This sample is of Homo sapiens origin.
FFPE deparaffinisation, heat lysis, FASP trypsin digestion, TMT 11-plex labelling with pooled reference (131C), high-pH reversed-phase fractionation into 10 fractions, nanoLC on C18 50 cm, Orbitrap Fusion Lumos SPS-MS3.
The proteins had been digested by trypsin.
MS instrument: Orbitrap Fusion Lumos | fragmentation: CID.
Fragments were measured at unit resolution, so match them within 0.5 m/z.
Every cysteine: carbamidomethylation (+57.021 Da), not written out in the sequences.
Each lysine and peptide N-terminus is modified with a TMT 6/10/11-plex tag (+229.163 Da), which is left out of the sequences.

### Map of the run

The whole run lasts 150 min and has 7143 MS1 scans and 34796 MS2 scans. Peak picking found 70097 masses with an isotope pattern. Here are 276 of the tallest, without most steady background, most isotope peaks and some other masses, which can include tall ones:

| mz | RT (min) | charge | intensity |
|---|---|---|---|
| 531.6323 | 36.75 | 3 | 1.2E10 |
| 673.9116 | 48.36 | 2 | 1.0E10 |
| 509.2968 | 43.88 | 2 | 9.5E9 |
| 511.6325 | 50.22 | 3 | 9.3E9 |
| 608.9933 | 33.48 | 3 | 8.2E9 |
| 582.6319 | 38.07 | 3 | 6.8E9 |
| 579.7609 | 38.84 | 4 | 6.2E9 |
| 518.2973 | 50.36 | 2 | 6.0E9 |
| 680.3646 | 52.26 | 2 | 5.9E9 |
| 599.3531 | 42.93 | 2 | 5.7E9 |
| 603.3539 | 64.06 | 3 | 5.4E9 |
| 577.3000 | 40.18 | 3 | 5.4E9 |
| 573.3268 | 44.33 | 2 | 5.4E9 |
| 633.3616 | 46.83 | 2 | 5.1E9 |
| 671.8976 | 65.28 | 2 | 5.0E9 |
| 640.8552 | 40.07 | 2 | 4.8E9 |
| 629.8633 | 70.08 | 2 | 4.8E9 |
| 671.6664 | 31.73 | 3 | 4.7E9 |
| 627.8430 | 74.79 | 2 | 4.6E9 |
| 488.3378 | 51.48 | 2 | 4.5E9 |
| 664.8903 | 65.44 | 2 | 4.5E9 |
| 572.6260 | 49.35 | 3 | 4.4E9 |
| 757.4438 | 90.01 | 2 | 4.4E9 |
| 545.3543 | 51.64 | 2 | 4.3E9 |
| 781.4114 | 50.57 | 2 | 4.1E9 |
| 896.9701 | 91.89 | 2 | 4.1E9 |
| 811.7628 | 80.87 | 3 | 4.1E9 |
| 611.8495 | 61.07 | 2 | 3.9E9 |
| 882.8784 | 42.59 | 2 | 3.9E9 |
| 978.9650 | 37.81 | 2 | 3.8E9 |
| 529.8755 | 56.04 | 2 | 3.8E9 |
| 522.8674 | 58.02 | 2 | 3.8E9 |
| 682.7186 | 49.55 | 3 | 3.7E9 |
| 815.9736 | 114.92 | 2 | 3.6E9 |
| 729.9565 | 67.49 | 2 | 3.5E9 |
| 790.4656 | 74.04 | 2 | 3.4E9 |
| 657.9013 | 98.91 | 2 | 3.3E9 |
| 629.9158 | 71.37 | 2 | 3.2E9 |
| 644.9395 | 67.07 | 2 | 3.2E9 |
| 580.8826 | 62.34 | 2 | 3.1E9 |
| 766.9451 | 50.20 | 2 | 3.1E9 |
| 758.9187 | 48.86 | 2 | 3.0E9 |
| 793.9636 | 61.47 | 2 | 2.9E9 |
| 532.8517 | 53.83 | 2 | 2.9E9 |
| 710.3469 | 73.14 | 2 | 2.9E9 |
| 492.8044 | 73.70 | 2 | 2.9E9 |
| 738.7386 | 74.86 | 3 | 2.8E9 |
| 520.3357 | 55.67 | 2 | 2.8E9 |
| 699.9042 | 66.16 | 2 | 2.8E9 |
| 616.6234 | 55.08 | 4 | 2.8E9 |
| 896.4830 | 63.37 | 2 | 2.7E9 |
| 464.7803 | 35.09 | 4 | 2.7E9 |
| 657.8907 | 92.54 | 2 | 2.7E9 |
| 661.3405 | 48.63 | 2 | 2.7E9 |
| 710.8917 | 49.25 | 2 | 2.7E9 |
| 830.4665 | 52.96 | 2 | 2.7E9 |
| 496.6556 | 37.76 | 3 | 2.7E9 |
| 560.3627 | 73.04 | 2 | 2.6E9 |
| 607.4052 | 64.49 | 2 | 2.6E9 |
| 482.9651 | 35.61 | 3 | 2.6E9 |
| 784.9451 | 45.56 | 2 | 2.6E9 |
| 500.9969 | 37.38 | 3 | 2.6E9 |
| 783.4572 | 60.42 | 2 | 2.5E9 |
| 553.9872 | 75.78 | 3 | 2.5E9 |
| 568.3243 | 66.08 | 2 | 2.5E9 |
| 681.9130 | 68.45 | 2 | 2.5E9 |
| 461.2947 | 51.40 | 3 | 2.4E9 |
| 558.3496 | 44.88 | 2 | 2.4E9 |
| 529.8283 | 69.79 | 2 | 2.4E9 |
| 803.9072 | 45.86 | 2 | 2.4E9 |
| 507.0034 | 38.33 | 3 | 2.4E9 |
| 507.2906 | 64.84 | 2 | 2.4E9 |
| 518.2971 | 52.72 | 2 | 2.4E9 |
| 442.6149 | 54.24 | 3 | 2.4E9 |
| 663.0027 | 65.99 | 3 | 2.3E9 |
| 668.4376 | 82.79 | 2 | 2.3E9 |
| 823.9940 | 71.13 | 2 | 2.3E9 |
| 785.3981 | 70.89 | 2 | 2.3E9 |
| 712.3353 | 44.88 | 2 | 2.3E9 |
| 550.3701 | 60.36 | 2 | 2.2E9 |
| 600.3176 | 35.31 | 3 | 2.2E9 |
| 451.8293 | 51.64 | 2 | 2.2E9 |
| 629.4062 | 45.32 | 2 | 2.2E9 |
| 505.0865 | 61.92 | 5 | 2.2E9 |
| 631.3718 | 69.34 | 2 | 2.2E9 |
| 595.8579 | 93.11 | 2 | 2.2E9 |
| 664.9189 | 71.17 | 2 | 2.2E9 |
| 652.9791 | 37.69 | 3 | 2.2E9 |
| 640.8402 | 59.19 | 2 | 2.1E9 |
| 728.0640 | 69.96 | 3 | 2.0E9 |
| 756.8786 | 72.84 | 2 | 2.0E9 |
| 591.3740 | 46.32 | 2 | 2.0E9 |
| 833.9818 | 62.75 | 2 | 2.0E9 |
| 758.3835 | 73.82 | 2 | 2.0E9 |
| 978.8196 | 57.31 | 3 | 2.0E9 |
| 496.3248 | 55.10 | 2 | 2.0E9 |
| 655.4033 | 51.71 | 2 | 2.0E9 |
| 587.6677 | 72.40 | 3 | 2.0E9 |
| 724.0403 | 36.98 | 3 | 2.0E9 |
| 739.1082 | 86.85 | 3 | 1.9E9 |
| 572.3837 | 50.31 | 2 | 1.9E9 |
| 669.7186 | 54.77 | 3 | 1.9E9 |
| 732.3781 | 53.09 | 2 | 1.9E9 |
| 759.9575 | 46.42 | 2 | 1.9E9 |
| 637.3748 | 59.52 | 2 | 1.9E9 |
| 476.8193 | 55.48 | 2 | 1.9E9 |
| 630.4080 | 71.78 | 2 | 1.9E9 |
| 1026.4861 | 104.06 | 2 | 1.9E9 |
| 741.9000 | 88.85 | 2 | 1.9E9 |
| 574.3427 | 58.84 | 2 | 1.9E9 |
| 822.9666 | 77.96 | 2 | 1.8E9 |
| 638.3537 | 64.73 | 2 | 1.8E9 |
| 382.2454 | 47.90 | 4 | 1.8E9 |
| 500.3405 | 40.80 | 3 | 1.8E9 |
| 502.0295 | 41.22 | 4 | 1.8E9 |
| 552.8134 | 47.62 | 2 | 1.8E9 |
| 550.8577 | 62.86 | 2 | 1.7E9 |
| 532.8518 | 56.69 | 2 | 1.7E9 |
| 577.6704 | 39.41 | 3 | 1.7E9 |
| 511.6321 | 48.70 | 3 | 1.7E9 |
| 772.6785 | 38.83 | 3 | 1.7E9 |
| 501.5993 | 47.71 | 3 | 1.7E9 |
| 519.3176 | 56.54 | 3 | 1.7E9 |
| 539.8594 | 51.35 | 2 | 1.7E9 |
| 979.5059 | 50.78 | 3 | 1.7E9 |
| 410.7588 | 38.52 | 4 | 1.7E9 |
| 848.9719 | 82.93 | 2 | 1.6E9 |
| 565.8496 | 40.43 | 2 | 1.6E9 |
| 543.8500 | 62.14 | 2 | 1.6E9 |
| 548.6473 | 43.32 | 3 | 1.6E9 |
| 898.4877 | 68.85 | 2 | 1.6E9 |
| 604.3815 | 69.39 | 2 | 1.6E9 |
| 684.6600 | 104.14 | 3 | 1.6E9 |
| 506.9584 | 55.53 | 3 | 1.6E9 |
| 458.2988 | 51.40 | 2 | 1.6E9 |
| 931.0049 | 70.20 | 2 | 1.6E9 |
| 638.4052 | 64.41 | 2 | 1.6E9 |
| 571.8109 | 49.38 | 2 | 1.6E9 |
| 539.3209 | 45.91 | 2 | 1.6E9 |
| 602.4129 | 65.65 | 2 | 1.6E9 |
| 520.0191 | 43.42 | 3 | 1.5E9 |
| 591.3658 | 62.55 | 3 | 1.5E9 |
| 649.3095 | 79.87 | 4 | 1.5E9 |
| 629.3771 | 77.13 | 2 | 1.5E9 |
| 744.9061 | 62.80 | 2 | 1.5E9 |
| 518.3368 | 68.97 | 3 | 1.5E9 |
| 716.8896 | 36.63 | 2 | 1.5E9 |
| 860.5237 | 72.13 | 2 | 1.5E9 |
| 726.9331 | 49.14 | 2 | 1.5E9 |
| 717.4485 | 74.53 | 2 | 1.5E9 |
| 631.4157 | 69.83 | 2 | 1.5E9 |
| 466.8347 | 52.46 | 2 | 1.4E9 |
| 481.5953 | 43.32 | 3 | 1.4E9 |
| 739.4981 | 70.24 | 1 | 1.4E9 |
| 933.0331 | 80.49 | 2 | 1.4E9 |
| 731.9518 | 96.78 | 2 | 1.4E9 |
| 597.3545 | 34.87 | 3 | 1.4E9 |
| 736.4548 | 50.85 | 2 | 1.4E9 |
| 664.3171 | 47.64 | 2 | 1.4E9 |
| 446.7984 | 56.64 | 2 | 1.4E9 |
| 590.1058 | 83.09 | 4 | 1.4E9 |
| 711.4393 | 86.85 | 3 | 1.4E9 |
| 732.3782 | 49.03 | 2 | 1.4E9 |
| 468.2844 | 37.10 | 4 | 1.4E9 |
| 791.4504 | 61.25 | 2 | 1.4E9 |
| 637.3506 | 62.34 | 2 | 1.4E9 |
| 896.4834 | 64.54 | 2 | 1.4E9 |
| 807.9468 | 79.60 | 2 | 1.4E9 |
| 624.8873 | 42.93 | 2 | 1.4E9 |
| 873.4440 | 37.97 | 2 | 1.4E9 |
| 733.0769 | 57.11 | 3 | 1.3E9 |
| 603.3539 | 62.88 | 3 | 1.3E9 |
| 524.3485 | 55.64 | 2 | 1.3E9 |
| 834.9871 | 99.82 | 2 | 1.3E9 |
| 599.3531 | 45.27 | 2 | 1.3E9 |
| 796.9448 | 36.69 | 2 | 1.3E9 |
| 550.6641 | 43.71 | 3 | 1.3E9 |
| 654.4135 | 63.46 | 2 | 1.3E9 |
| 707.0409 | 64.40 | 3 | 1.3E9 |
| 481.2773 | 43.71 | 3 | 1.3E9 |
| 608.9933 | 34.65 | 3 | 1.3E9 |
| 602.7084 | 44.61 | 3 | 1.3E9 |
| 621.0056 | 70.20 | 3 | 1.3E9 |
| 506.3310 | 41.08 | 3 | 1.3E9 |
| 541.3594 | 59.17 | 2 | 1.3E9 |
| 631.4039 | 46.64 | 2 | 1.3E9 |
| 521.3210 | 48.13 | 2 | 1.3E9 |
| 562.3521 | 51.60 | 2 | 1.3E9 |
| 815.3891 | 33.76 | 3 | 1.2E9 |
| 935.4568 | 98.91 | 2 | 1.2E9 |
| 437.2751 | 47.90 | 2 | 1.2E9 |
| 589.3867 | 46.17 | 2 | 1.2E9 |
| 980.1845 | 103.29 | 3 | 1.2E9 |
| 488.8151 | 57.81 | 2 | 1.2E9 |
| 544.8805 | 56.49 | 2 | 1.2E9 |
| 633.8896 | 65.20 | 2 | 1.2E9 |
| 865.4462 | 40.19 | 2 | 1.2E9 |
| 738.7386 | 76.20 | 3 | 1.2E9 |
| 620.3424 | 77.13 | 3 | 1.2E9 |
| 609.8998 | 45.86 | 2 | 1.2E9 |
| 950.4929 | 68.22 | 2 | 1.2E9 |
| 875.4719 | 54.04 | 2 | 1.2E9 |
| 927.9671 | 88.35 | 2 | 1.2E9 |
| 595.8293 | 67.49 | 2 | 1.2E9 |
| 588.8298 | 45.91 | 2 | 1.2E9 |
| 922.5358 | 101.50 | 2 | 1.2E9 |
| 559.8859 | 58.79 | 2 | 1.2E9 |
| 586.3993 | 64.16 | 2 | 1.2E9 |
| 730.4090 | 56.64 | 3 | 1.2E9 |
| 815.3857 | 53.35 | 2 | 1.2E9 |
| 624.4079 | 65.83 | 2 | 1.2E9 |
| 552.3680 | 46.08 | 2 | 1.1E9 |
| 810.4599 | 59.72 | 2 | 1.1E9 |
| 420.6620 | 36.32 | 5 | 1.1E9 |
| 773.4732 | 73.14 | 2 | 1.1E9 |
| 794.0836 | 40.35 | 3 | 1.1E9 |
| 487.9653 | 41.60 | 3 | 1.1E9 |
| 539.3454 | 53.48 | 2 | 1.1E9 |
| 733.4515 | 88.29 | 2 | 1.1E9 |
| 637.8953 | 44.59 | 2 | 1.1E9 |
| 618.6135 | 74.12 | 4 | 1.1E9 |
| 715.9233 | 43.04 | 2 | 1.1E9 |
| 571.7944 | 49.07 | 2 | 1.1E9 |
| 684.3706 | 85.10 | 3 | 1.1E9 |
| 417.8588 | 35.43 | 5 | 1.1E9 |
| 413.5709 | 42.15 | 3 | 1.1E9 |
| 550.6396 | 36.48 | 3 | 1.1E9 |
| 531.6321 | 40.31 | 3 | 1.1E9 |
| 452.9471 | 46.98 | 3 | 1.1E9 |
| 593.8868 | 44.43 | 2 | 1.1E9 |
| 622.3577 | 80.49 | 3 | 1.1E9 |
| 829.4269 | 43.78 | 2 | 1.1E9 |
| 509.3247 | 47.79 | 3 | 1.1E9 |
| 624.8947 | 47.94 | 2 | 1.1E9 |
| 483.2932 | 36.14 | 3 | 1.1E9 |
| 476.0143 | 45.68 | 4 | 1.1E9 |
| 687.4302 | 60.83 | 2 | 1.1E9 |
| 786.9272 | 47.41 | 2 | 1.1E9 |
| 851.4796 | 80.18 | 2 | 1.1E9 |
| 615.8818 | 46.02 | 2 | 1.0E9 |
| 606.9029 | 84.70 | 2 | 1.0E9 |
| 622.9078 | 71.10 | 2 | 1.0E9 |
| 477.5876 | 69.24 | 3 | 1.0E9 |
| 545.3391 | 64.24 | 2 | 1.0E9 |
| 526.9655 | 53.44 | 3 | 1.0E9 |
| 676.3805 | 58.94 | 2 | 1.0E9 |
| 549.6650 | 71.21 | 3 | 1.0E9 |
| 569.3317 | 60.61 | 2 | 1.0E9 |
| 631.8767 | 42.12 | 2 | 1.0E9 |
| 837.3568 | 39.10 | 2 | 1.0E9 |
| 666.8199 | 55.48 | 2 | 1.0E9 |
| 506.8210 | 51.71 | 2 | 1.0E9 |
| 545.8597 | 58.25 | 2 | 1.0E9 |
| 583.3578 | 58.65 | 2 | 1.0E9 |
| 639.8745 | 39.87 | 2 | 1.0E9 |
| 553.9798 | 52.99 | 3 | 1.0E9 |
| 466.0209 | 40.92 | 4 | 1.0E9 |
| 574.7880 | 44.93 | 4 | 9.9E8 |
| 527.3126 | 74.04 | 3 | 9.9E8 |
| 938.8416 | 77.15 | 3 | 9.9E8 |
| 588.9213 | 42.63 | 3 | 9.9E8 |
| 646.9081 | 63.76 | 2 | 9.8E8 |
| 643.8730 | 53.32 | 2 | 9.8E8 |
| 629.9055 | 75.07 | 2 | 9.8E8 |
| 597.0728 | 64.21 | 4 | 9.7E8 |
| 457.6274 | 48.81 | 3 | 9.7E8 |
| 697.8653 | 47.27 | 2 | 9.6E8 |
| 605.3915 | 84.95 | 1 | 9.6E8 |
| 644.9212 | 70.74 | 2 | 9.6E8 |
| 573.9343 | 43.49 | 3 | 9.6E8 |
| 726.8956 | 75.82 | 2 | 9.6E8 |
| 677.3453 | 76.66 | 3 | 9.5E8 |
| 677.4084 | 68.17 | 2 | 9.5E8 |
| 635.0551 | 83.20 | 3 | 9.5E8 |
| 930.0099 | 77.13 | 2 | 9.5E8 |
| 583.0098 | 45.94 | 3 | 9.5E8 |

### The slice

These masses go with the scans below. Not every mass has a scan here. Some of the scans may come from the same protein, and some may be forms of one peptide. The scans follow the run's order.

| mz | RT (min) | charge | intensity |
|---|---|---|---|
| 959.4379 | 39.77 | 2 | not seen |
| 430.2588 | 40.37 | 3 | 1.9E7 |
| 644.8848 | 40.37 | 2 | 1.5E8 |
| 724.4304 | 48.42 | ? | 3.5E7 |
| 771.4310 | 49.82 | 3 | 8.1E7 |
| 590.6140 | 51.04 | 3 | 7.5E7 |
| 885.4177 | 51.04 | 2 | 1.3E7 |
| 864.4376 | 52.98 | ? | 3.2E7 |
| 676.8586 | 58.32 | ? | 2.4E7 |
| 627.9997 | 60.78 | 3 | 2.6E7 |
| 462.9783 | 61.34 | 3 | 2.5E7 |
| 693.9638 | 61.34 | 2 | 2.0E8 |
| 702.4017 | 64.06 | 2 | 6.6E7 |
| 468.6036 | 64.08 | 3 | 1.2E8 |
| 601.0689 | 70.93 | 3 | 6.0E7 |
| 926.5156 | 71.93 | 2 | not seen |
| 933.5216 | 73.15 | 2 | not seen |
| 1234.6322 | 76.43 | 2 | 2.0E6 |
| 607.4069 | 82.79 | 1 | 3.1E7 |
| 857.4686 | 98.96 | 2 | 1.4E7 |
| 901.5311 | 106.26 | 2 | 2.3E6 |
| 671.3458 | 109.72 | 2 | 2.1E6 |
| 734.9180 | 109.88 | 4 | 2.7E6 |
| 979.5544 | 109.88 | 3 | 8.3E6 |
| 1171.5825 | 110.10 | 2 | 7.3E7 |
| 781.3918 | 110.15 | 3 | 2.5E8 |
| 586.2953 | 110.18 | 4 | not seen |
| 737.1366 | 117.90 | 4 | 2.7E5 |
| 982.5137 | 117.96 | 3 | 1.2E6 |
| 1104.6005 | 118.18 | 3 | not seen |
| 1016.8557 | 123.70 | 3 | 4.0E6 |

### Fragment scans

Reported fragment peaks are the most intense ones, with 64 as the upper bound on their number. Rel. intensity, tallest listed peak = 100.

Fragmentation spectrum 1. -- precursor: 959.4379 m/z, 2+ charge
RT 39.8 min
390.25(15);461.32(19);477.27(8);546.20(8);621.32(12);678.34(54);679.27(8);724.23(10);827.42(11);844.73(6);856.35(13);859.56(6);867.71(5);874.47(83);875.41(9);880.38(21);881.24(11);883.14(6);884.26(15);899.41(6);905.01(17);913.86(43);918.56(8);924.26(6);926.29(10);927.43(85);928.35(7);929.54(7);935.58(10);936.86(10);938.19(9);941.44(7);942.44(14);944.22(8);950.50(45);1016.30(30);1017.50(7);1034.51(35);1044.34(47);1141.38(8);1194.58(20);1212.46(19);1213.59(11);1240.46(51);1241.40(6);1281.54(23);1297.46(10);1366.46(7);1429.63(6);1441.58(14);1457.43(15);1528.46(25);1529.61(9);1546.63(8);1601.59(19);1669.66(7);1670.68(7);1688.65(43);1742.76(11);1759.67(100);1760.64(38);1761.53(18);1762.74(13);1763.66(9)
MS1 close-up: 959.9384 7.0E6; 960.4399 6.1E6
Assigned peaks: y6 at 874.47; y7 +C at 1034.51; y8 +C at 1194.58; y9 +S at 1281.54; y10 +C at 1441.58; y11 +C at 1601.59; b2 +SC at 477.27; b4 +CS at 724.23; b5 +C at 884.26; b6 +C at 1044.34; b7 +P at 1141.38; a5 at 856.35; a6 at 1016.30; p-H2O++ at 950.50; y6 M+1 at 875.41
Candidates, best first: {"SCCSCCPLGCAK": "near certain, 99%"}

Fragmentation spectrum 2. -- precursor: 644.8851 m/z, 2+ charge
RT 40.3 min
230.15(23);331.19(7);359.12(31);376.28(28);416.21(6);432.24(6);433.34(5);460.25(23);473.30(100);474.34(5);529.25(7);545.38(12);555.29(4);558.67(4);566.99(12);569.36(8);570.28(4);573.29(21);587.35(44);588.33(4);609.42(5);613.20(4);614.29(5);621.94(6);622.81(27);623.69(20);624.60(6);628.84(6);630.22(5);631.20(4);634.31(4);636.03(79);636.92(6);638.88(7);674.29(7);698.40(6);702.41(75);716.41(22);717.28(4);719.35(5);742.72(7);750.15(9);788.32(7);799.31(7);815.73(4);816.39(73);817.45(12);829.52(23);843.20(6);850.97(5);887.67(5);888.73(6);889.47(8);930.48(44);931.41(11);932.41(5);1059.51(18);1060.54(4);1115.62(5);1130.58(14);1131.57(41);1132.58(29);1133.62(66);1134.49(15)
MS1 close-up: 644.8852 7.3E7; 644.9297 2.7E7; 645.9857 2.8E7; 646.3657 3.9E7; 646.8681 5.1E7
Assigned peaks: y1 +K at 376.28; y2 +P at 473.30; y3 +N at 587.35; y4 +E at 716.41; y5 +L at 829.52; y6 +T at 930.48; b1 +E at 359.12; b2 +T at 460.25; b3 +L at 573.29; b4 +E at 702.41; b5 +N at 816.39; y3-H2O at 569.36; y4-H2O at 698.40; b3-H2O at 555.29; b5-NH3 at 799.31; a1 at 331.19; a2 at 432.24; a3 at 545.38; p-H2O++ at 636.03; y2 M+1 at 474.34; y3 M+1 at 588.33; y4 M+1 at 717.28; b5 M+1 at 817.45; y6 M+1 at 931.41
Candidates, best first: {"ETLENPK": "near certain, 99%"}

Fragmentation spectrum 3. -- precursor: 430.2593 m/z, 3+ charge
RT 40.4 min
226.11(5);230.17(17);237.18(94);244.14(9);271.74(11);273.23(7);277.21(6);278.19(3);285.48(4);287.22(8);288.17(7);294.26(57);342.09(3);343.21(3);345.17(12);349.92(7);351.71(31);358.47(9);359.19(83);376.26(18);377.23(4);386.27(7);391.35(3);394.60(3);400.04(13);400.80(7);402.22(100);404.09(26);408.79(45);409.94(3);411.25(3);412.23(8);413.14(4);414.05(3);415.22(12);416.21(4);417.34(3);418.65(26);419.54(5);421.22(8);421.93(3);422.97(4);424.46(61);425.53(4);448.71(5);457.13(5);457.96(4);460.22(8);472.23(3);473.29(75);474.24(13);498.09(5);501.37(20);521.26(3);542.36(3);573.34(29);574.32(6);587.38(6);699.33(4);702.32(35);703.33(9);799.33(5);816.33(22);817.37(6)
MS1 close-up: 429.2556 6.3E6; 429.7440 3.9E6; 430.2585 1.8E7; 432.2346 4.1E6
The same neutral mass as scan 2, at another charge and at about the same time. The peaks in common include that scan's b1, b2, b3, b4, b5, y1, y2 and y3.
Assigned peaks: y1 +K at 376.26; y2 +P at 473.29; y2++ at 237.18; y3 +N at 587.38; y3++ at 294.26; y5++ +LE at 415.22; b1 +E at 359.19; b2 +T at 460.22; b3 +L at 573.34; b3++ at 287.22; b4 +E at 702.32; b4++ at 351.71; b5 +N at 816.33; b5++ at 408.79; p-H2O+++ at 424.46; y1 M+1 at 377.23; y2 M+1 at 474.24; b3 M+1 at 574.32; b4 M+1 at 703.33; b5 M+1 at 817.37
Candidates, best first: {"ETLENPK": "near certain, 99%"}

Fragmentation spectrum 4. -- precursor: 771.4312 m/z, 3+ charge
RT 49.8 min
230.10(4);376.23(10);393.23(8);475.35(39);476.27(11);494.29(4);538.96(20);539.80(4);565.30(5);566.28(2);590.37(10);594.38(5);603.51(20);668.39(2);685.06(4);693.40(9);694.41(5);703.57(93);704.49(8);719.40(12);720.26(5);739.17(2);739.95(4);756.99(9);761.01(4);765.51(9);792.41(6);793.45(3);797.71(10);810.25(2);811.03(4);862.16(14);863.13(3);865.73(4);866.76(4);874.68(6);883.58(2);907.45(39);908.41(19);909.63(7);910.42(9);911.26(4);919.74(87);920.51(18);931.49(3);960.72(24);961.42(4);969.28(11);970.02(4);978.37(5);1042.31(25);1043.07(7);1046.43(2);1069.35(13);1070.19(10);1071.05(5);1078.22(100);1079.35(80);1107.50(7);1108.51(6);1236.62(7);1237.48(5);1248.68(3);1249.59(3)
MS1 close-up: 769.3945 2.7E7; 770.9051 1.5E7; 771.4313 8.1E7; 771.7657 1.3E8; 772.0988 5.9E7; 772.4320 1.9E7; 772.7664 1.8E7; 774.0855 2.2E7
Assigned peaks: y1 +K at 376.23; y2 +V at 475.35; y3 +D at 590.37; y4 +E at 719.40; y5++ +K at 538.96; y6++ +E at 603.51; y8++ +AE at 703.57; y9++ +D at 761.01; y11++ +QV at 874.68; y13++ +TA at 960.72; b1 +Y at 393.23; b2 +T at 494.29; b3 +A at 565.30; b4 +Q at 693.40; b5 +V at 792.41; b6 +D at 907.45; b7 +A at 978.37; b8 +E at 1107.50; b9 +E at 1236.62; b10++ +K at 797.71; b11++ +E at 862.16; b12++ +D at 919.74; b13++ +V at 969.28; b12-H2O++ or y12++ at 910.42; p-H2O+++ at 765.51; b3 M+1 at 566.28; y4 M+1 at 720.26; b5 M+1 at 793.45; b6 M+1 at 908.41; b8 M+1 at 1108.51; b9 M+1 at 1237.48
Candidates, best first: {"YTAQVDAEEKEDVK": "near certain, 99%"}

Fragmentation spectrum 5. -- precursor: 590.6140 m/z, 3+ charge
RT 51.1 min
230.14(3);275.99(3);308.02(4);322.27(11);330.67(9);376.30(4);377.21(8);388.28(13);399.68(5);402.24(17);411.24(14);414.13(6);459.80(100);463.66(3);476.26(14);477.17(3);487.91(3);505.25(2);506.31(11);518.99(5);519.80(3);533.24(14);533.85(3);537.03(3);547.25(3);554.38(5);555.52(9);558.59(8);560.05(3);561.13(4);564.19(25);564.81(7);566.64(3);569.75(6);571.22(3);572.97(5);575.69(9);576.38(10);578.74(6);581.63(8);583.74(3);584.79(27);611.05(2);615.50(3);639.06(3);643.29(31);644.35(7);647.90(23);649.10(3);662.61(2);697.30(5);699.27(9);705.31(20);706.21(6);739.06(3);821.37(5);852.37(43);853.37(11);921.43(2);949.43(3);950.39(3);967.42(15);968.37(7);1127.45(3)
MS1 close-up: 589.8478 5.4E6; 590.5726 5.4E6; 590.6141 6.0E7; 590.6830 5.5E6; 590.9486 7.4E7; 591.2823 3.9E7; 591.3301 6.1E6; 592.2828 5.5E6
Assigned peaks: y4 at 476.26; y6 +ND at 705.31; y7 +F at 852.37; y8 +N[+0.9840] at 967.42; y9 +C at 1127.45; y9++ at 564.19; b2 +FE at 506.31; b3 +H at 643.29; b3++ at 322.27; b4++ +C at 402.24; b5++ +N[+0.9840] at 459.80; b6++ +F at 533.24; b8++ +ND at 647.90; y8-H2O at 949.43; y3 or b1 at 377.21; p-H2O+++ at 584.79; y4 M+1 at 477.17; b3 M+1 at 644.35; y6 M+1 at 706.21; y7 M+1 at 853.37; y8 M+1 at 968.37
Candidates, best first: {"FEHCN[+0.9840]FNDVTTR": "near certain, 98%"}

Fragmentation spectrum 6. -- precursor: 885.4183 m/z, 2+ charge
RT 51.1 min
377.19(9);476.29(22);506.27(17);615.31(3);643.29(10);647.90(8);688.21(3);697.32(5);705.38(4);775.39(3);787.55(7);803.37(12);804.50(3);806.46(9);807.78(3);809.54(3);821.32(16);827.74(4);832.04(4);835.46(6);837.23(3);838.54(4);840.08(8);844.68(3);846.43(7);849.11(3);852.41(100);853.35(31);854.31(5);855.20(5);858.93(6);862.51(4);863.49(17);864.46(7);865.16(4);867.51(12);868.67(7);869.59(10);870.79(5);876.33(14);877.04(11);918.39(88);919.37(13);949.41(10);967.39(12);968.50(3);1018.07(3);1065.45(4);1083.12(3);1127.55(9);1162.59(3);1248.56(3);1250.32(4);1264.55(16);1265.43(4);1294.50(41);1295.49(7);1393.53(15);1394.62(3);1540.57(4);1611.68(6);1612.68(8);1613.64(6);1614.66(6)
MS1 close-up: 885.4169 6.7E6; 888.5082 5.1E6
Same neutral mass as scan 5, in a different charge state and at about the same time. The peaks in common include that scan's b2, b3, b8++, y4, y6, y7, y8 and y9.
Assigned peaks: y4 at 476.29; y6 +ND at 705.38; y7 +F at 852.41; y8 +N[+0.9840] at 967.39; y9 +C at 1127.55; y10 +H at 1264.55; y11 +E at 1393.53; b2 +FE at 506.27; b3 +H at 643.29; b4 +C at 803.37; b5 +N[+0.9840] at 918.39; b6 +F at 1065.45; b8 +ND at 1294.50; b8++ at 647.90; y7-NH3 at 835.46; y8-H2O at 949.41; b7-NH3 at 1162.59; a3 at 615.31; a4 at 775.39; y3 or b1 at 377.19; p-H2O++ at 876.33; b4 M+1 at 804.50; y7 M+1 at 853.35; b5 M+1 at 919.37; y8 M+1 at 968.50; y10 M+1 at 1265.43; b8 M+1 at 1295.49; y11 M+1 at 1394.62
Candidates, best first: {"FEHCN[+0.9840]FNDVTTR": "near certain, 99%"}

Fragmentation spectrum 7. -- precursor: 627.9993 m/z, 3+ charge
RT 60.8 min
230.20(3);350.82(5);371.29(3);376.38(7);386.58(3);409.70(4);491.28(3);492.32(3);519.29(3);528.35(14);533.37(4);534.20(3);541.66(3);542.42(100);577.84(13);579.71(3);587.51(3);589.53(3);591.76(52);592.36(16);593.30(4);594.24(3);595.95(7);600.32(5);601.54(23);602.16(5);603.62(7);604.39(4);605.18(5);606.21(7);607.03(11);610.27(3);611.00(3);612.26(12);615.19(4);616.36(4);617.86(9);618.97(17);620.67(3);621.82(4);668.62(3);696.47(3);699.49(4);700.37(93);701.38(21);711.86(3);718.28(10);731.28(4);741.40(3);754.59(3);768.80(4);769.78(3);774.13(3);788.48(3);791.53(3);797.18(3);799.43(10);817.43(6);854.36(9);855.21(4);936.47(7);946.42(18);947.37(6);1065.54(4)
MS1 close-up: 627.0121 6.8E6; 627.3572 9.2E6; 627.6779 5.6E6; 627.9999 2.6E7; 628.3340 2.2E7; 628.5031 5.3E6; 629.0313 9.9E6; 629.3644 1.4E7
Assigned peaks: y6 at 700.37; y7 +V at 799.43; y8 +H at 936.47; y9 +E at 1065.54; b4 at 718.28; b5 +V at 817.43; b6 +E at 946.42; b7++ +H at 542.42; b8++ +V at 591.76; b13++ at 854.36; y6 M+1 at 701.38; b6 M+1 at 947.37
Candidates, best first: {"N[+0.9840]MQNVEHVPLSLDR": "toss-up, 45%", "NMQ[+0.9840]NVEHVPLSLDR": "long shot, 35%", "NMQN[+0.9840]VEHVPLSLDR": "long shot, 15%"}
The site of the modification is ambiguous.

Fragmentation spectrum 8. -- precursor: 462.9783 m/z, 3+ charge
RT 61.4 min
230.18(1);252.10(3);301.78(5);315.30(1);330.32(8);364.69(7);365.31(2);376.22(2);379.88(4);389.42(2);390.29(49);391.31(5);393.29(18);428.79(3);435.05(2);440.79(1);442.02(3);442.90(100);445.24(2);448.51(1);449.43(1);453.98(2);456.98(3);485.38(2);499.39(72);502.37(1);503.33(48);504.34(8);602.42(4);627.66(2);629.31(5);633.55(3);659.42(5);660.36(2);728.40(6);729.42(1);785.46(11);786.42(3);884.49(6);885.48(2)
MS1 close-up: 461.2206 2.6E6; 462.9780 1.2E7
Assigned peaks: y3 +IIK at 602.42; y3++ at 301.78; y4 +G at 659.42; y4++ at 330.32; b6 at 728.40; b6++ at 364.69; b7 +G at 785.46; b7++ at 393.29; y4 M+1 at 660.36; b6 M+1 at 729.42; b7 M+1 at 786.42
Candidates, best first: {"TGVAIGGIIK": "very likely, 85%"}

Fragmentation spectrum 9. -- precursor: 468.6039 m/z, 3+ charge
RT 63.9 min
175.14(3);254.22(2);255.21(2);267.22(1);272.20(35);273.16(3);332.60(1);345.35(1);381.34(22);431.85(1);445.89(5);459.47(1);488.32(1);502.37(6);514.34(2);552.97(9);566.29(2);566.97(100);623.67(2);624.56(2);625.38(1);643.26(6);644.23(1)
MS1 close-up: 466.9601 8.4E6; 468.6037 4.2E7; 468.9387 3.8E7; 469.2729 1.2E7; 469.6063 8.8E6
Assigned peaks: y1 +R at 175.14; y2 +P at 272.20; y5 +ELE at 643.26; b4++ at 381.34; b5++ +E at 445.89; b6++ +L at 502.37; b7++ +E at 566.97; y5 M+1 at 644.23
Candidates, best first: {"FRIDELEPR": "near certain, 99%"}

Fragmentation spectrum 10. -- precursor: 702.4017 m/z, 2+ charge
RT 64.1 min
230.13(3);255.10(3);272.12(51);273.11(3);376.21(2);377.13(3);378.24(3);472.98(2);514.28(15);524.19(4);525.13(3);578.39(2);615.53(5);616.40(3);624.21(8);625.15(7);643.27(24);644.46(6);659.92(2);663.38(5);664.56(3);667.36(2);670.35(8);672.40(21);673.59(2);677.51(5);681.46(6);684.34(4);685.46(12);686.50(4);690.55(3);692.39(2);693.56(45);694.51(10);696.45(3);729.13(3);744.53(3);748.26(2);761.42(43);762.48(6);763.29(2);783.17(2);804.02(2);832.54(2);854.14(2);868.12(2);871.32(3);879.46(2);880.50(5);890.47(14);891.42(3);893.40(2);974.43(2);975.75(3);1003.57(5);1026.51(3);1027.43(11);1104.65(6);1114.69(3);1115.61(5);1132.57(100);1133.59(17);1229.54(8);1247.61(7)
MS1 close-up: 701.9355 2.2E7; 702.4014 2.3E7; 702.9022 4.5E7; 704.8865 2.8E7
Assigned peaks: y2 +PR at 272.12; y4 +LE at 514.28; y5 +E at 643.27; y7 +ID at 871.32; y8 +R at 1027.43; b1 +F at 377.13; b4 +RID at 761.42; b5 +E at 890.47; b6 +L at 1003.57; b7 +E at 1132.57; b8 +P at 1229.54; y2-NH3 at 255.10; b7-NH3 at 1115.61; p-H2O++ at 693.56; y5 M+1 at 644.46; b4 M+1 at 762.48; b5 M+1 at 891.42; b7 M+1 at 1133.59
Candidates, best first: {"FRIDELEPR": "near certain, 99%"}

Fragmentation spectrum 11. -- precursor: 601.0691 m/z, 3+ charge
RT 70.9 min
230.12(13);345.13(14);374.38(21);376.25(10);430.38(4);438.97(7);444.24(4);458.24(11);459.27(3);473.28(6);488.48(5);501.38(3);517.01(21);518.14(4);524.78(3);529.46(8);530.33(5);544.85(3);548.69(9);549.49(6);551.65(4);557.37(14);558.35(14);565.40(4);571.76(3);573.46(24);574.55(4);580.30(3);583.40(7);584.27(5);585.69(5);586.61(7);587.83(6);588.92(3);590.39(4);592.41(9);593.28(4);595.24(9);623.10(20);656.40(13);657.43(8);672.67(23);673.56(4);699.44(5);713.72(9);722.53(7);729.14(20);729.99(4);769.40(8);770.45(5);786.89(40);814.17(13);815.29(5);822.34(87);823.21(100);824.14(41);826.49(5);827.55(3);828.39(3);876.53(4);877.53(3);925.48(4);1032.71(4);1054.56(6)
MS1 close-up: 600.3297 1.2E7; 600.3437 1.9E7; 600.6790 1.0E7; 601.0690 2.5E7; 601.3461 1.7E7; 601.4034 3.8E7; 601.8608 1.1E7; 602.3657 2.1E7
Assigned peaks: y1 +K at 376.25; y3 +E[+14.0157]K at 876.53; y5 +GV at 1032.71; y5++ at 517.01; y6++ +L at 573.46; y7++ +V at 623.10; y8++ +V at 672.67; y9++ +I at 729.14; b1 +D at 345.13; b2 +I at 458.24; b3 +V at 557.37; b4 +V at 656.40; b5 +L at 769.40; b6 +G at 826.49; b7 +V at 925.48; b9++ +E[+14.0157]K at 713.72; p-H2O+++ at 595.24; b2 M+1 at 459.27; b5 M+1 at 770.45
Candidates, best first: {"DIVVLGVE[+14.0157]KK": "very likely, 90%"}

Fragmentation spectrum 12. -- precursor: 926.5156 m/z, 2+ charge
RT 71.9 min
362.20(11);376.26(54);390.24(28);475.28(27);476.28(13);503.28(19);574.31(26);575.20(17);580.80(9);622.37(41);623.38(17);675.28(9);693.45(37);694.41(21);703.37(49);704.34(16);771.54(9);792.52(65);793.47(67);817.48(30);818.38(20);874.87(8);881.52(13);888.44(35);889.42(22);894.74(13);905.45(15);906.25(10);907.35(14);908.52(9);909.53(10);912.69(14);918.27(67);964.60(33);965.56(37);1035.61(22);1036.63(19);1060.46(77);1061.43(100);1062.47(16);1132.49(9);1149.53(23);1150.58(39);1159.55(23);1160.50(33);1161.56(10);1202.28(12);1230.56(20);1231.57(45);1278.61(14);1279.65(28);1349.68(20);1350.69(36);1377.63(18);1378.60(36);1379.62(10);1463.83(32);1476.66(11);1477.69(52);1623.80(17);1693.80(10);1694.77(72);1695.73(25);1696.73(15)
Assigned peaks: y1 +K at 376.26; y3 +FV at 622.37; y4 +A at 693.45; y5 +V at 792.52; y7 +GD at 964.60; y8 +A at 1035.61; y9 +N at 1149.53; y10 +E at 1278.61; y11 +A at 1349.68; b1 +C at 390.24; b2 +L at 503.28; b3 +A at 574.31; b4 +E at 703.37; b5 +N at 817.48; b6 +A at 888.44; b8 +GD at 1060.46; b9 +V at 1159.55; b10 +A at 1230.56; b11 +F at 1377.63; b12 +V at 1476.66; a1 at 362.20; a2 or y2 at 475.28; a4 or y11++ at 675.28; y3 M+1 at 623.38; y4 M+1 at 694.41; b4 M+1 at 704.34; b5 M+1 at 818.38; b6 M+1 at 889.42
Candidates, best first: {"CLAENAGDVAFVK": "near certain, 99%"}

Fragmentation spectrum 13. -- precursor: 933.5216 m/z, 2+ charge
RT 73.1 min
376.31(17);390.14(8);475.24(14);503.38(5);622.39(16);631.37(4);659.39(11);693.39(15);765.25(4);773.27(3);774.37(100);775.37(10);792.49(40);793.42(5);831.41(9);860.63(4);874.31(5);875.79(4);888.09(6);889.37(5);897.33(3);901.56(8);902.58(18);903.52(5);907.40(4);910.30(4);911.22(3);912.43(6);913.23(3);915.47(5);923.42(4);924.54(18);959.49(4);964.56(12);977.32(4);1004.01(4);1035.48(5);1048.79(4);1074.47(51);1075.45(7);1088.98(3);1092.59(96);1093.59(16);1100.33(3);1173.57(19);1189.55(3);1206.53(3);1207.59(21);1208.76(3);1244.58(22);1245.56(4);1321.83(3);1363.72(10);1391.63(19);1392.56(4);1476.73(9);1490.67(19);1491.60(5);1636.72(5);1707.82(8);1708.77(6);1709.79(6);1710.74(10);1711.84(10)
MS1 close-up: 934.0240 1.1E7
Against scan 12, the neutral mass is about 14.01 Da heavier. Shared peaks include scan 12's b1, b2, y1, y3, y4, y5, y7 and y8. Shifted by that mass: that scan's b5 to 831.41, b6 to 902.58, b8 to 1074.47, b9 to 1173.57, b10 to 1244.58.
Assigned peaks: y1 +K at 376.31; y3 +FV at 622.39; y4 +A at 693.39; y5 +V at 792.49; y6 +D at 907.40; y7 +G at 964.56; y8 +A at 1035.48; y11 +AE[+14.0157]N at 1363.72; y12 +L at 1476.73; b1 +C at 390.14; b2 +L at 503.38; b5 +AE[+14.0157]N at 831.41; b6 +A at 902.58; b7 +G at 959.49; b8 +D at 1074.47; b9 +V at 1173.57; b10 +A at 1244.58; b11 +F at 1391.63; b12 +V at 1490.67; y5-H2O at 774.37; a2 or y2 at 475.24; p-H2O++ at 924.54; y5-H2O M+1 at 775.37; y5 M+1 at 793.42; b6 M+1 at 903.52; b8 M+1 at 1075.45; b10 M+1 at 1245.56; b11 M+1 at 1392.56; b12 M+1 at 1491.60
Candidates, best first: {"CLAE[+14.0157]NAGDVAFVK": "very likely, 85%"}

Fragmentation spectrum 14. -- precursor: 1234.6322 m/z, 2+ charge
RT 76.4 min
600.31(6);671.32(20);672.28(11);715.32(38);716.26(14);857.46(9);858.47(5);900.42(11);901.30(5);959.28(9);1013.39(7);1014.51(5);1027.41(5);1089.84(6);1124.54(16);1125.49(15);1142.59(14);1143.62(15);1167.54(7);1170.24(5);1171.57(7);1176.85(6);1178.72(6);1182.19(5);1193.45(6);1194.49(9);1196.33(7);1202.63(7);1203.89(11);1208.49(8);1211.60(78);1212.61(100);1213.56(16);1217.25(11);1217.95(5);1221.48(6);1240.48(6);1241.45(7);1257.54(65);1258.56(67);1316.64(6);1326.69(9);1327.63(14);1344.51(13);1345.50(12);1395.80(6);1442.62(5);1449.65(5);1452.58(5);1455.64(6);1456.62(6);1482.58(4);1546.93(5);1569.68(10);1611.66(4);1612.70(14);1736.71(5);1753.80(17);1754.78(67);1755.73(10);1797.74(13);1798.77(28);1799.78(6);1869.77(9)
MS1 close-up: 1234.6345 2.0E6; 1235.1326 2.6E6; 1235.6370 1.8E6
Assigned peaks: y7 at 671.32; y8 +W at 857.46; y10 +GL at 1027.41; y12 +SP at 1211.60; y13 +D at 1326.69; y14 +E at 1455.64; y17 +GQL at 1753.80; b3 +NQQ at 600.31; b4 +D at 715.32; b6 +GQ at 900.42; b7 +L at 1013.39; b8 +E at 1142.59; b9 +D at 1257.54; b10 +S at 1344.51; b13 +PGL at 1611.66; b14 +W at 1797.74; y12-NH3 at 1194.49; y17-NH3 at 1736.71; b9-NH3 at 1240.48; b10-NH3 at 1327.63; a10 at 1316.64; y11 or b8-H2O at 1124.54; y7 M+1 at 672.28; b4 M+1 at 716.26; y8 M+1 at 858.47; b6 M+1 at 901.30; b7 M+1 at 1014.51; b10 M+1 at 1345.50; y14 M+1 at 1456.62
Candidates, best first: {"NQQDGQLEDSPGLWPGAGTIR": "near certain, 99%"}

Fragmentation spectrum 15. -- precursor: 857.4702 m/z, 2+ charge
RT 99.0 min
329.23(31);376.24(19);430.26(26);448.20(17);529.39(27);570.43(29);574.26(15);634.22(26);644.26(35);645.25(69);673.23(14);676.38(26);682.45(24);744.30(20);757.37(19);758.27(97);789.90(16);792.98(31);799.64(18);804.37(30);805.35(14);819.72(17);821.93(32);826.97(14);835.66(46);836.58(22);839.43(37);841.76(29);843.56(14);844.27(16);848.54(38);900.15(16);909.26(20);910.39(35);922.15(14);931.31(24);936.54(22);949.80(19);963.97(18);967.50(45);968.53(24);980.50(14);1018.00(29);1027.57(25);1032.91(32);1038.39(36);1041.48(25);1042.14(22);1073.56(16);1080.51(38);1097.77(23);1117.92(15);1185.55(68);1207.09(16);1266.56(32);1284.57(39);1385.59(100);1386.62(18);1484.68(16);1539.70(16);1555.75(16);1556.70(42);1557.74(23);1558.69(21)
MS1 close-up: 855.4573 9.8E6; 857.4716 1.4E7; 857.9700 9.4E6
Assigned peaks: y3 +LCR at 448.20; y5 +GE at 634.22; y7 +YI at 910.39; y8 +Q at 1038.39; y9 +F at 1185.55; y10 +V at 1284.57; y11 +T at 1385.59; b1 +V at 329.23; b2 +T at 430.26; b3 +V at 529.39; b4 +F at 676.38; b5 +Q at 804.37; b6 +Y at 967.50; b7 +I at 1080.51; b9 +GE at 1266.56; b11 +LC at 1539.70; p-H2O++ at 848.54; b5 M+1 at 805.35; b6 M+1 at 968.53; y11 M+1 at 1386.62
Candidates, best first: {"VTVFQYIGELCR": "near certain, 99%"}

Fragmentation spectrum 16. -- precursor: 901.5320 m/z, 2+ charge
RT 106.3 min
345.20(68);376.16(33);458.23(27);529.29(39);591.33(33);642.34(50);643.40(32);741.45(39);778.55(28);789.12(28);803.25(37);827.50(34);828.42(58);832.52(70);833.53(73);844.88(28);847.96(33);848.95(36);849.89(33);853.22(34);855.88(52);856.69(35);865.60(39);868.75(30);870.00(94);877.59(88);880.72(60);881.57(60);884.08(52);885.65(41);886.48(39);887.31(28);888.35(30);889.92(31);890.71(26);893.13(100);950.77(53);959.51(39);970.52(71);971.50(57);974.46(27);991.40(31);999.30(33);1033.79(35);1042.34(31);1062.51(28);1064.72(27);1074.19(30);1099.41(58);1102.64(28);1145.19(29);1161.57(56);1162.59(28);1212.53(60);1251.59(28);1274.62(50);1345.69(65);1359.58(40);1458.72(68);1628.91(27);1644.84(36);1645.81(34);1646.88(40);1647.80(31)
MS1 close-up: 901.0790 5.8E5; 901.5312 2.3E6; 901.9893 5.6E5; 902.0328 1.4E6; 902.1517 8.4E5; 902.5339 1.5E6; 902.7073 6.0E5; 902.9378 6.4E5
Assigned peaks: y5 at 591.33; y7 +QL at 832.52; b1 +D at 345.20; b2 +L at 458.23; b3 +A at 529.29; b4 +L at 642.34; b5 +V at 741.45; b7 +ND at 970.52; a6 at 827.50
Candidates, best first: {"DLALVNDQLLGFVR": "likely, 70%"}

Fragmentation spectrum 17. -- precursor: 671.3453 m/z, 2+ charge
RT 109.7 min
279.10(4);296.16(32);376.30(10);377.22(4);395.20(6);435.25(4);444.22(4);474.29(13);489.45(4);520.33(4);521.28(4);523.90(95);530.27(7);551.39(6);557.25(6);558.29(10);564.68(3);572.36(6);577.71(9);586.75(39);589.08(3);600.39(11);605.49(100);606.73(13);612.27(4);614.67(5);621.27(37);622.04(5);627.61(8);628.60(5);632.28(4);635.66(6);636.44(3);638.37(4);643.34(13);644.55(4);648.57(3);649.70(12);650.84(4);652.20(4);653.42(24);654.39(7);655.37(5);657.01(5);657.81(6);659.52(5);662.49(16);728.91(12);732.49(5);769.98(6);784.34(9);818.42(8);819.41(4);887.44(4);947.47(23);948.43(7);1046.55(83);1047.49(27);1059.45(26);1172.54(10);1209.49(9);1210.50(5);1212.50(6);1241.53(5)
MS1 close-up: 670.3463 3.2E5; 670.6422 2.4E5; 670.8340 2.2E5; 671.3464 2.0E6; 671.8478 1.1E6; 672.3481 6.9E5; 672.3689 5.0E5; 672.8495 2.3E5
Assigned peaks: y2 +YN at 296.16; y3 +V at 395.20; y4 +Y at 558.29; y6 +PY at 818.42; b3 +FFP at 621.27; b4 +Y at 784.34; b5 +Y at 947.47; b6 +V at 1046.55; b7 +Y at 1209.49; y2-NH3 at 279.10; p-H2O++ at 662.49; y6 M+1 at 819.41; b6 M+1 at 1047.49; b7 M+1 at 1210.50
Candidates, best first: {"FFPYYVYN": "near certain, 99%"}

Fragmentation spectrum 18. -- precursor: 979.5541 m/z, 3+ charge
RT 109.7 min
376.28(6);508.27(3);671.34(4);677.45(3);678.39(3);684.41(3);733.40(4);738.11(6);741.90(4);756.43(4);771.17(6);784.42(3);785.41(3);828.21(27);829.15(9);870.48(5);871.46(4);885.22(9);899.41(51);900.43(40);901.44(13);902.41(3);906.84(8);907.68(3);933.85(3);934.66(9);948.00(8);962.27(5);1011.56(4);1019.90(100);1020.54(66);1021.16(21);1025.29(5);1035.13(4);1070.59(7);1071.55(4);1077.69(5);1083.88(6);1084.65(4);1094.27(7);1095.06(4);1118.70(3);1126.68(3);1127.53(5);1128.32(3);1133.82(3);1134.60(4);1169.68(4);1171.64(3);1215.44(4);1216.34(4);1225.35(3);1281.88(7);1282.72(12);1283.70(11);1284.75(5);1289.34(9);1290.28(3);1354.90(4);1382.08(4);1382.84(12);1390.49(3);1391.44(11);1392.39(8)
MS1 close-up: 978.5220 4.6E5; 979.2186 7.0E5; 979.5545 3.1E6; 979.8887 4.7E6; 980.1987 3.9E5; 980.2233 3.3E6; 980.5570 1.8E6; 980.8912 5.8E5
Assigned peaks: y6 at 684.41; y8 +VS at 870.48; y10 +TV at 1070.59; y11 +V at 1169.68; y12 +I at 1282.72; y17++ at 1019.90; y19++ +ID at 1133.82; y20++ +Y at 1215.44; b2 +MF at 508.27; b3 +Y at 671.34; b4 +I at 784.42; b5 +D at 899.41; b10++ at 828.21; y10 M+1 at 1071.55; y12 M+1 at 1283.70
Candidates, best first: {"MFYIDPEKGDIVTVVSPALLDR": "near certain, 99%"}

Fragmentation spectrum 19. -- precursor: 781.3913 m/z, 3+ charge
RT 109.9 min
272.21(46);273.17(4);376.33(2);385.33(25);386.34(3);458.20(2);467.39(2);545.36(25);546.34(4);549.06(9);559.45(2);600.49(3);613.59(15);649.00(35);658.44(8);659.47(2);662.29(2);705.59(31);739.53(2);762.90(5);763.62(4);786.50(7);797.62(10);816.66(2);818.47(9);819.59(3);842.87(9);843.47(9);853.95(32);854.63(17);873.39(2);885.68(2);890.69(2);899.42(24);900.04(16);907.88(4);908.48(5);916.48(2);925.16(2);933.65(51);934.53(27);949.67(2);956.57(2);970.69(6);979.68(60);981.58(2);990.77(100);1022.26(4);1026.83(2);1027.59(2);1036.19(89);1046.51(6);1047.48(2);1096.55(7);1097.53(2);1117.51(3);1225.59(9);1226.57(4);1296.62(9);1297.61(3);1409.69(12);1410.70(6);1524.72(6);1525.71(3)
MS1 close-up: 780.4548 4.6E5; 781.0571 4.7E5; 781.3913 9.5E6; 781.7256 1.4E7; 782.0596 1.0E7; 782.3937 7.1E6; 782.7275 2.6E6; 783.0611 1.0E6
Assigned peaks: y2 +PR at 272.21; y3 +I at 385.33; y4 +C at 545.36; y5 +L at 658.44; y6 +C at 818.47; y8 +LD at 1046.51; y9 +A at 1117.51; b3 +EQL at 600.49; b5 +GE at 786.50; b6 +F at 933.65; b7 +Y at 1096.55; b7++ at 549.06; b8 +E at 1225.59; b8++ at 613.59; b9 +A at 1296.62; b9++ at 649.00; b11 +LD at 1524.72; b11++ at 762.90; b12++ +C at 842.87; b13++ +L at 899.42; b14++ +C at 979.68; b15++ +I at 1036.19; b14-H2O++ at 970.69; y11++ or b10++ at 705.59; y11 or b10 at 1409.69; y3 M+1 at 386.34; y4 M+1 at 546.34; y5 M+1 at 659.47; y6 M+1 at 819.59; b6 M+1 at 934.53; y8 M+1 at 1047.48; b7 M+1 at 1097.53; b8 M+1 at 1226.57; b9 M+1 at 1297.61; b11 M+1 at 1525.71
Candidates, best first: {"EQLGEFYEALDCLCIPR": "near certain, 99%"}

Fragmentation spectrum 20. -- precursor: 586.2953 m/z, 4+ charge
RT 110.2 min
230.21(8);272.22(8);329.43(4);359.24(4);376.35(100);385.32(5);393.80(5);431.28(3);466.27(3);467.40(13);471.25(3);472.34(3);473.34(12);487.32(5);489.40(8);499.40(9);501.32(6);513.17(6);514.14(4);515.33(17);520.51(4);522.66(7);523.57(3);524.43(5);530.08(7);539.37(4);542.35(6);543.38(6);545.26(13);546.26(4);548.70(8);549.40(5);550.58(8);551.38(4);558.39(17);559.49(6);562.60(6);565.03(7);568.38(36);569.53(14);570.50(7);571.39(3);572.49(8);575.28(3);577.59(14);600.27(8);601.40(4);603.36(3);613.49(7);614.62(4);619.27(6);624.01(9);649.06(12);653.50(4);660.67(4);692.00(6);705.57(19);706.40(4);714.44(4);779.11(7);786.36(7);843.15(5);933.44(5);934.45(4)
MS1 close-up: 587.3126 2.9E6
The same neutral mass as scan 19, in a different charge state and at about the same time. The peaks in common include that scan's b3, b5, b9++, y2, y3 and y4.
Assigned peaks: y2 +PR at 272.22; y3 +I at 385.32; y4 +C at 545.26; y10++ at 624.01; b1 +E at 359.24; b2 +Q at 487.32; b3 +L at 600.27; b5 +GE at 786.36; b9++ at 649.06; y7++ or b6++ at 467.40; b10++ or y11++ at 705.57; y4 M+1 at 546.26; b3 M+1 at 601.40
Candidates, best first: {"EQLGEFYEALDCLCIPR": "near certain, 99%"}

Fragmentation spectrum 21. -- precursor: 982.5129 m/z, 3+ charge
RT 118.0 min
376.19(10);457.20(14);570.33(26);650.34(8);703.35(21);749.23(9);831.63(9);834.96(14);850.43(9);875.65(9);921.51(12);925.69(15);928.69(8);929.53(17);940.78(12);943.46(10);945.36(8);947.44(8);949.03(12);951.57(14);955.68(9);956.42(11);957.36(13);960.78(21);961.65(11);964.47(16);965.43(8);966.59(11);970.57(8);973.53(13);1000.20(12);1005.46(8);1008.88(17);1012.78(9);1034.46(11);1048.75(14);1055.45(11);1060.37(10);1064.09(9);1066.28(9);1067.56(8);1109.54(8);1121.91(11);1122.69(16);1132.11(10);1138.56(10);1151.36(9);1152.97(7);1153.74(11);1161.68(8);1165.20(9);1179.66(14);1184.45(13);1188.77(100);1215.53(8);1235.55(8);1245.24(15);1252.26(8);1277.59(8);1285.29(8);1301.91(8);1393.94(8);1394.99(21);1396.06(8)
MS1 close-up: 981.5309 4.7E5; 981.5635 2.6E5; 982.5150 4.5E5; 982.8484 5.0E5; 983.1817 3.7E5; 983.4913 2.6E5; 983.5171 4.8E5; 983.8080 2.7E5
Assigned peaks: y1 +K at 376.19; y4 +PET at 703.35; y5 +F at 850.43; y6 +A at 921.51; y9 +LNE at 1277.59; y15++ at 1008.88; y18++ +PFD at 1188.77; y19++ +I at 1245.24; y20++ +L at 1301.91; b2 +NL at 457.20; b3 +I at 570.33; b6 +PFD at 929.53; b12++ at 834.96; b16++ at 1048.75; b19++ +FPE at 1235.55; y18-H2O++ at 1179.66; b4-NH3 at 650.34; b18-H2O++ at 1161.68
Candidates, best first: {"NLIPFDQMTIEDLNEAFPETK and a sodium ion in place of a proton (+21.982 Da), position not fixed by the fragments": "very likely, 90%"}

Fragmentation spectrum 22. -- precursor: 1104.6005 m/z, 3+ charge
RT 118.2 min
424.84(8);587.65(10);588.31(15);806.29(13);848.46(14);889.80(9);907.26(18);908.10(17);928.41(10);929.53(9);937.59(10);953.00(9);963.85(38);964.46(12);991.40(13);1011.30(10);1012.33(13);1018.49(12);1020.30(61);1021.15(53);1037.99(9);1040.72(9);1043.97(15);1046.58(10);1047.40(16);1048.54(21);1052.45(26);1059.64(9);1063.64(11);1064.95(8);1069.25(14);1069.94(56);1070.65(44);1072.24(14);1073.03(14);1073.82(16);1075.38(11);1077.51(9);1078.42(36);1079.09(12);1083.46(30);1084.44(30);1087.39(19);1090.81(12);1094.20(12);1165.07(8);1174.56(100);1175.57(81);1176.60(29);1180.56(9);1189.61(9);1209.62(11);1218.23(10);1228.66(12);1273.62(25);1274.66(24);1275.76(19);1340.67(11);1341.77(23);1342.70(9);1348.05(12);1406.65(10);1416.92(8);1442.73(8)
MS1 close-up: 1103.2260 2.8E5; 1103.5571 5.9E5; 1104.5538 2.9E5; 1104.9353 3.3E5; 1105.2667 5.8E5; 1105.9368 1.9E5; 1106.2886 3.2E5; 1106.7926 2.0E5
Assigned peaks: y5 at 848.46; y5++ at 424.84; y7 +DN at 1077.51; y8 +P at 1174.56; y9 +V at 1273.62; b10 at 1340.67; b14++ at 907.26; b15++ +L at 963.85; b16++ +I at 1020.30; b17++ +V at 1069.94; b9-H2O at 1209.62; b16-H2O++ at 1011.30; y8 M+1 at 1175.57; y9 M+1 at 1274.66
Candidates, best first: {"N[+0.9840]IQVDEANLLTWQGLIVPDNPPYN[+0.9840]K": "long shot, 30%", "NIQVDEAN[+0.9840]LLTWQGLIVPDNPPYN[+0.9840]K": "long shot, 30%", "NIQ[+0.9840]VDEANLLTWQGLIVPDNPPYN[+0.9840]K": "long shot, 10%"}
The site of the modification is ambiguous.

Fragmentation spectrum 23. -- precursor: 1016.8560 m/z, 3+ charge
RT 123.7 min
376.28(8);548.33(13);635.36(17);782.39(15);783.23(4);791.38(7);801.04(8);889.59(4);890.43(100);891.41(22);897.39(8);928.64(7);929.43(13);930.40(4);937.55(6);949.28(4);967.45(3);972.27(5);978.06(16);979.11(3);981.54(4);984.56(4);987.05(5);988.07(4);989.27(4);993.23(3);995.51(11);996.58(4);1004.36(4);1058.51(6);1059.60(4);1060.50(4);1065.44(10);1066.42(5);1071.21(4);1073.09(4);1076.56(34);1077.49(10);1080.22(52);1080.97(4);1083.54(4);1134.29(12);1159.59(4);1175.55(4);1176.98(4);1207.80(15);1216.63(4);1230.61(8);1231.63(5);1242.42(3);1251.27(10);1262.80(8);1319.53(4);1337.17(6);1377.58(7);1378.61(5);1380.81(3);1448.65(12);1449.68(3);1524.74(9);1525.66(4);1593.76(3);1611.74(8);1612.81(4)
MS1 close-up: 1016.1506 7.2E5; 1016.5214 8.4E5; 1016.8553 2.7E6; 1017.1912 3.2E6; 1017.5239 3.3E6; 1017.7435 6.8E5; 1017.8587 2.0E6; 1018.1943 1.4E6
Assigned peaks: y1 +K at 376.28; y3 +GD at 548.33; y4 +S at 635.36; y5 +F at 782.39; y6 +F at 929.43; y7 +F at 1076.56; y8 +V at 1175.55; y9 +S at 1262.80; y12++ +PIQ at 801.04; y17++ at 1080.22; b4 at 791.38; b5 +V at 890.43; b8 +PAT at 1159.59; b9 +C at 1319.53; b10 +E at 1448.65; b14++ at 937.55; b16++ +VF at 1060.50; b17++ +F at 1134.29; b18++ +F at 1207.80; b19++ +S at 1251.27; b15-H2O++ at 978.06; y5 M+1 at 783.23; b5 M+1 at 891.41; y6 M+1 at 930.40; y7 M+1 at 1077.49; b10 M+1 at 1449.68
Candidates, best first: {"M[+15.9949]DWLVPATCEPIQSVFFFSGDK": "near certain, 98%"}

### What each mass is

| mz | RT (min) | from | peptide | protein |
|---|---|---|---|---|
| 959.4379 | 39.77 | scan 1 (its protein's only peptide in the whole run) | SCCSCCPLGCAK | MT1HL1 (or a close relative) (rests on one peptide) |
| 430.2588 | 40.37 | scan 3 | ETLENPK | CDH13 |
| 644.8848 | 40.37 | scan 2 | ETLENPK | CDH13 |
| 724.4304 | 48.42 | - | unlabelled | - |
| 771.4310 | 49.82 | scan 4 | YTAQVDAEEKEDVK | ATP5PD |
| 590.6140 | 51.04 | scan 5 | FEHCN[+0.9840]FNDVTTR | CD59 |
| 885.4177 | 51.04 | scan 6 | FEHCN[+0.9840]FNDVTTR | CD59 |
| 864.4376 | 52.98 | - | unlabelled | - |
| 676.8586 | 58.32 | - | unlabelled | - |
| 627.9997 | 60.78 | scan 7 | N[+0.9840]MQNVEHVPLSLDR (site uncertain) | PSMB1 |
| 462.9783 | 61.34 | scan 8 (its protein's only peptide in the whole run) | TGVAIGGIIK | MYO7B (rests on one peptide) |
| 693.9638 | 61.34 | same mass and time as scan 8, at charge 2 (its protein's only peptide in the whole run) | TGVAIGGIIK | MYO7B (rests on one peptide) |
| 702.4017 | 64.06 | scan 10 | FRIDELEPR | GANAB |
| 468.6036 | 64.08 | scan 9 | FRIDELEPR | GANAB |
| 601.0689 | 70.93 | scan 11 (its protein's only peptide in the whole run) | DIVVLGVE[+14.0157]KK | PSMA7 (rests on one peptide) |
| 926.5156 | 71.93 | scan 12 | CLAENAGDVAFVK | LTF |
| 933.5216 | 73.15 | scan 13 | CLAE[+14.0157]NAGDVAFVK | LTF |
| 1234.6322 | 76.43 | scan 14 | NQQDGQLEDSPGLWPGAGTIR | GMPPA |
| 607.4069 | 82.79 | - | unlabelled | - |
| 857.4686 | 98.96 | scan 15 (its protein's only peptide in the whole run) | VTVFQYIGELCR | SLC27A3 (or a close relative) (rests on one peptide) |
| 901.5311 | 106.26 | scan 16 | DLALVNDQLLGFVR (uncertain) | PDS5A, if the peptide is right |
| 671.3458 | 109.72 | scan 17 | FFPYYVYN | PSMB1 |
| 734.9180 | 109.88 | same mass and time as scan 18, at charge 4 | MFYIDPEKGDIVTVVSPALLDR | CDH13 |
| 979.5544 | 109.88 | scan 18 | MFYIDPEKGDIVTVVSPALLDR | CDH13 |
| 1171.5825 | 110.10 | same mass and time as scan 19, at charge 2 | EQLGEFYEALDCLCIPR | ORM2 |
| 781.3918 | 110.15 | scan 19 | EQLGEFYEALDCLCIPR | ORM2 |
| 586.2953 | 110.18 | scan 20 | EQLGEFYEALDCLCIPR | ORM2 |
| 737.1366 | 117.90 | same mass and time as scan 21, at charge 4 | NLIPFDQMTIEDLNEAFPETK with a sodium ion in place of a proton (+21.982 Da); the site is not settled | ATP5PD |
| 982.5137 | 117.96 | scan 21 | NLIPFDQMTIEDLNEAFPETK plus a sodium ion in place of a proton (+21.982 Da), site not determined | ATP5PD |
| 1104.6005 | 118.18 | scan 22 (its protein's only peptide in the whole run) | N[+0.9840]IQVDEANLLTWQGLIVPDNPPYN[+0.9840]K (only a guess) | UBE2L5, if the peptide is right (rests on one peptide) |
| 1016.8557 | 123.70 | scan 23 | M[+15.9949]DWLVPATCEPIQSVFFFSGDK | VTN |

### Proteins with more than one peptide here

- Scans 2, 3 and 18: 2 peptides of Cadherin-13 (CDH13, P55290). These scans cover residues 298-326 of its 713 residues.
- Scans 4 and 21: 2 peptides of ATP synthase peripheral stalk subunit d, mitochondrial (ATP5PD, O75947). These scans cover residues 86-99 and 124-144 of its 161 residues.
- Scans 7 and 17: 2 peptides of Proteasome subunit beta type-1 (PSMB1, P20618). These scans cover residues 129-136 and 185-198 of its 241 residues.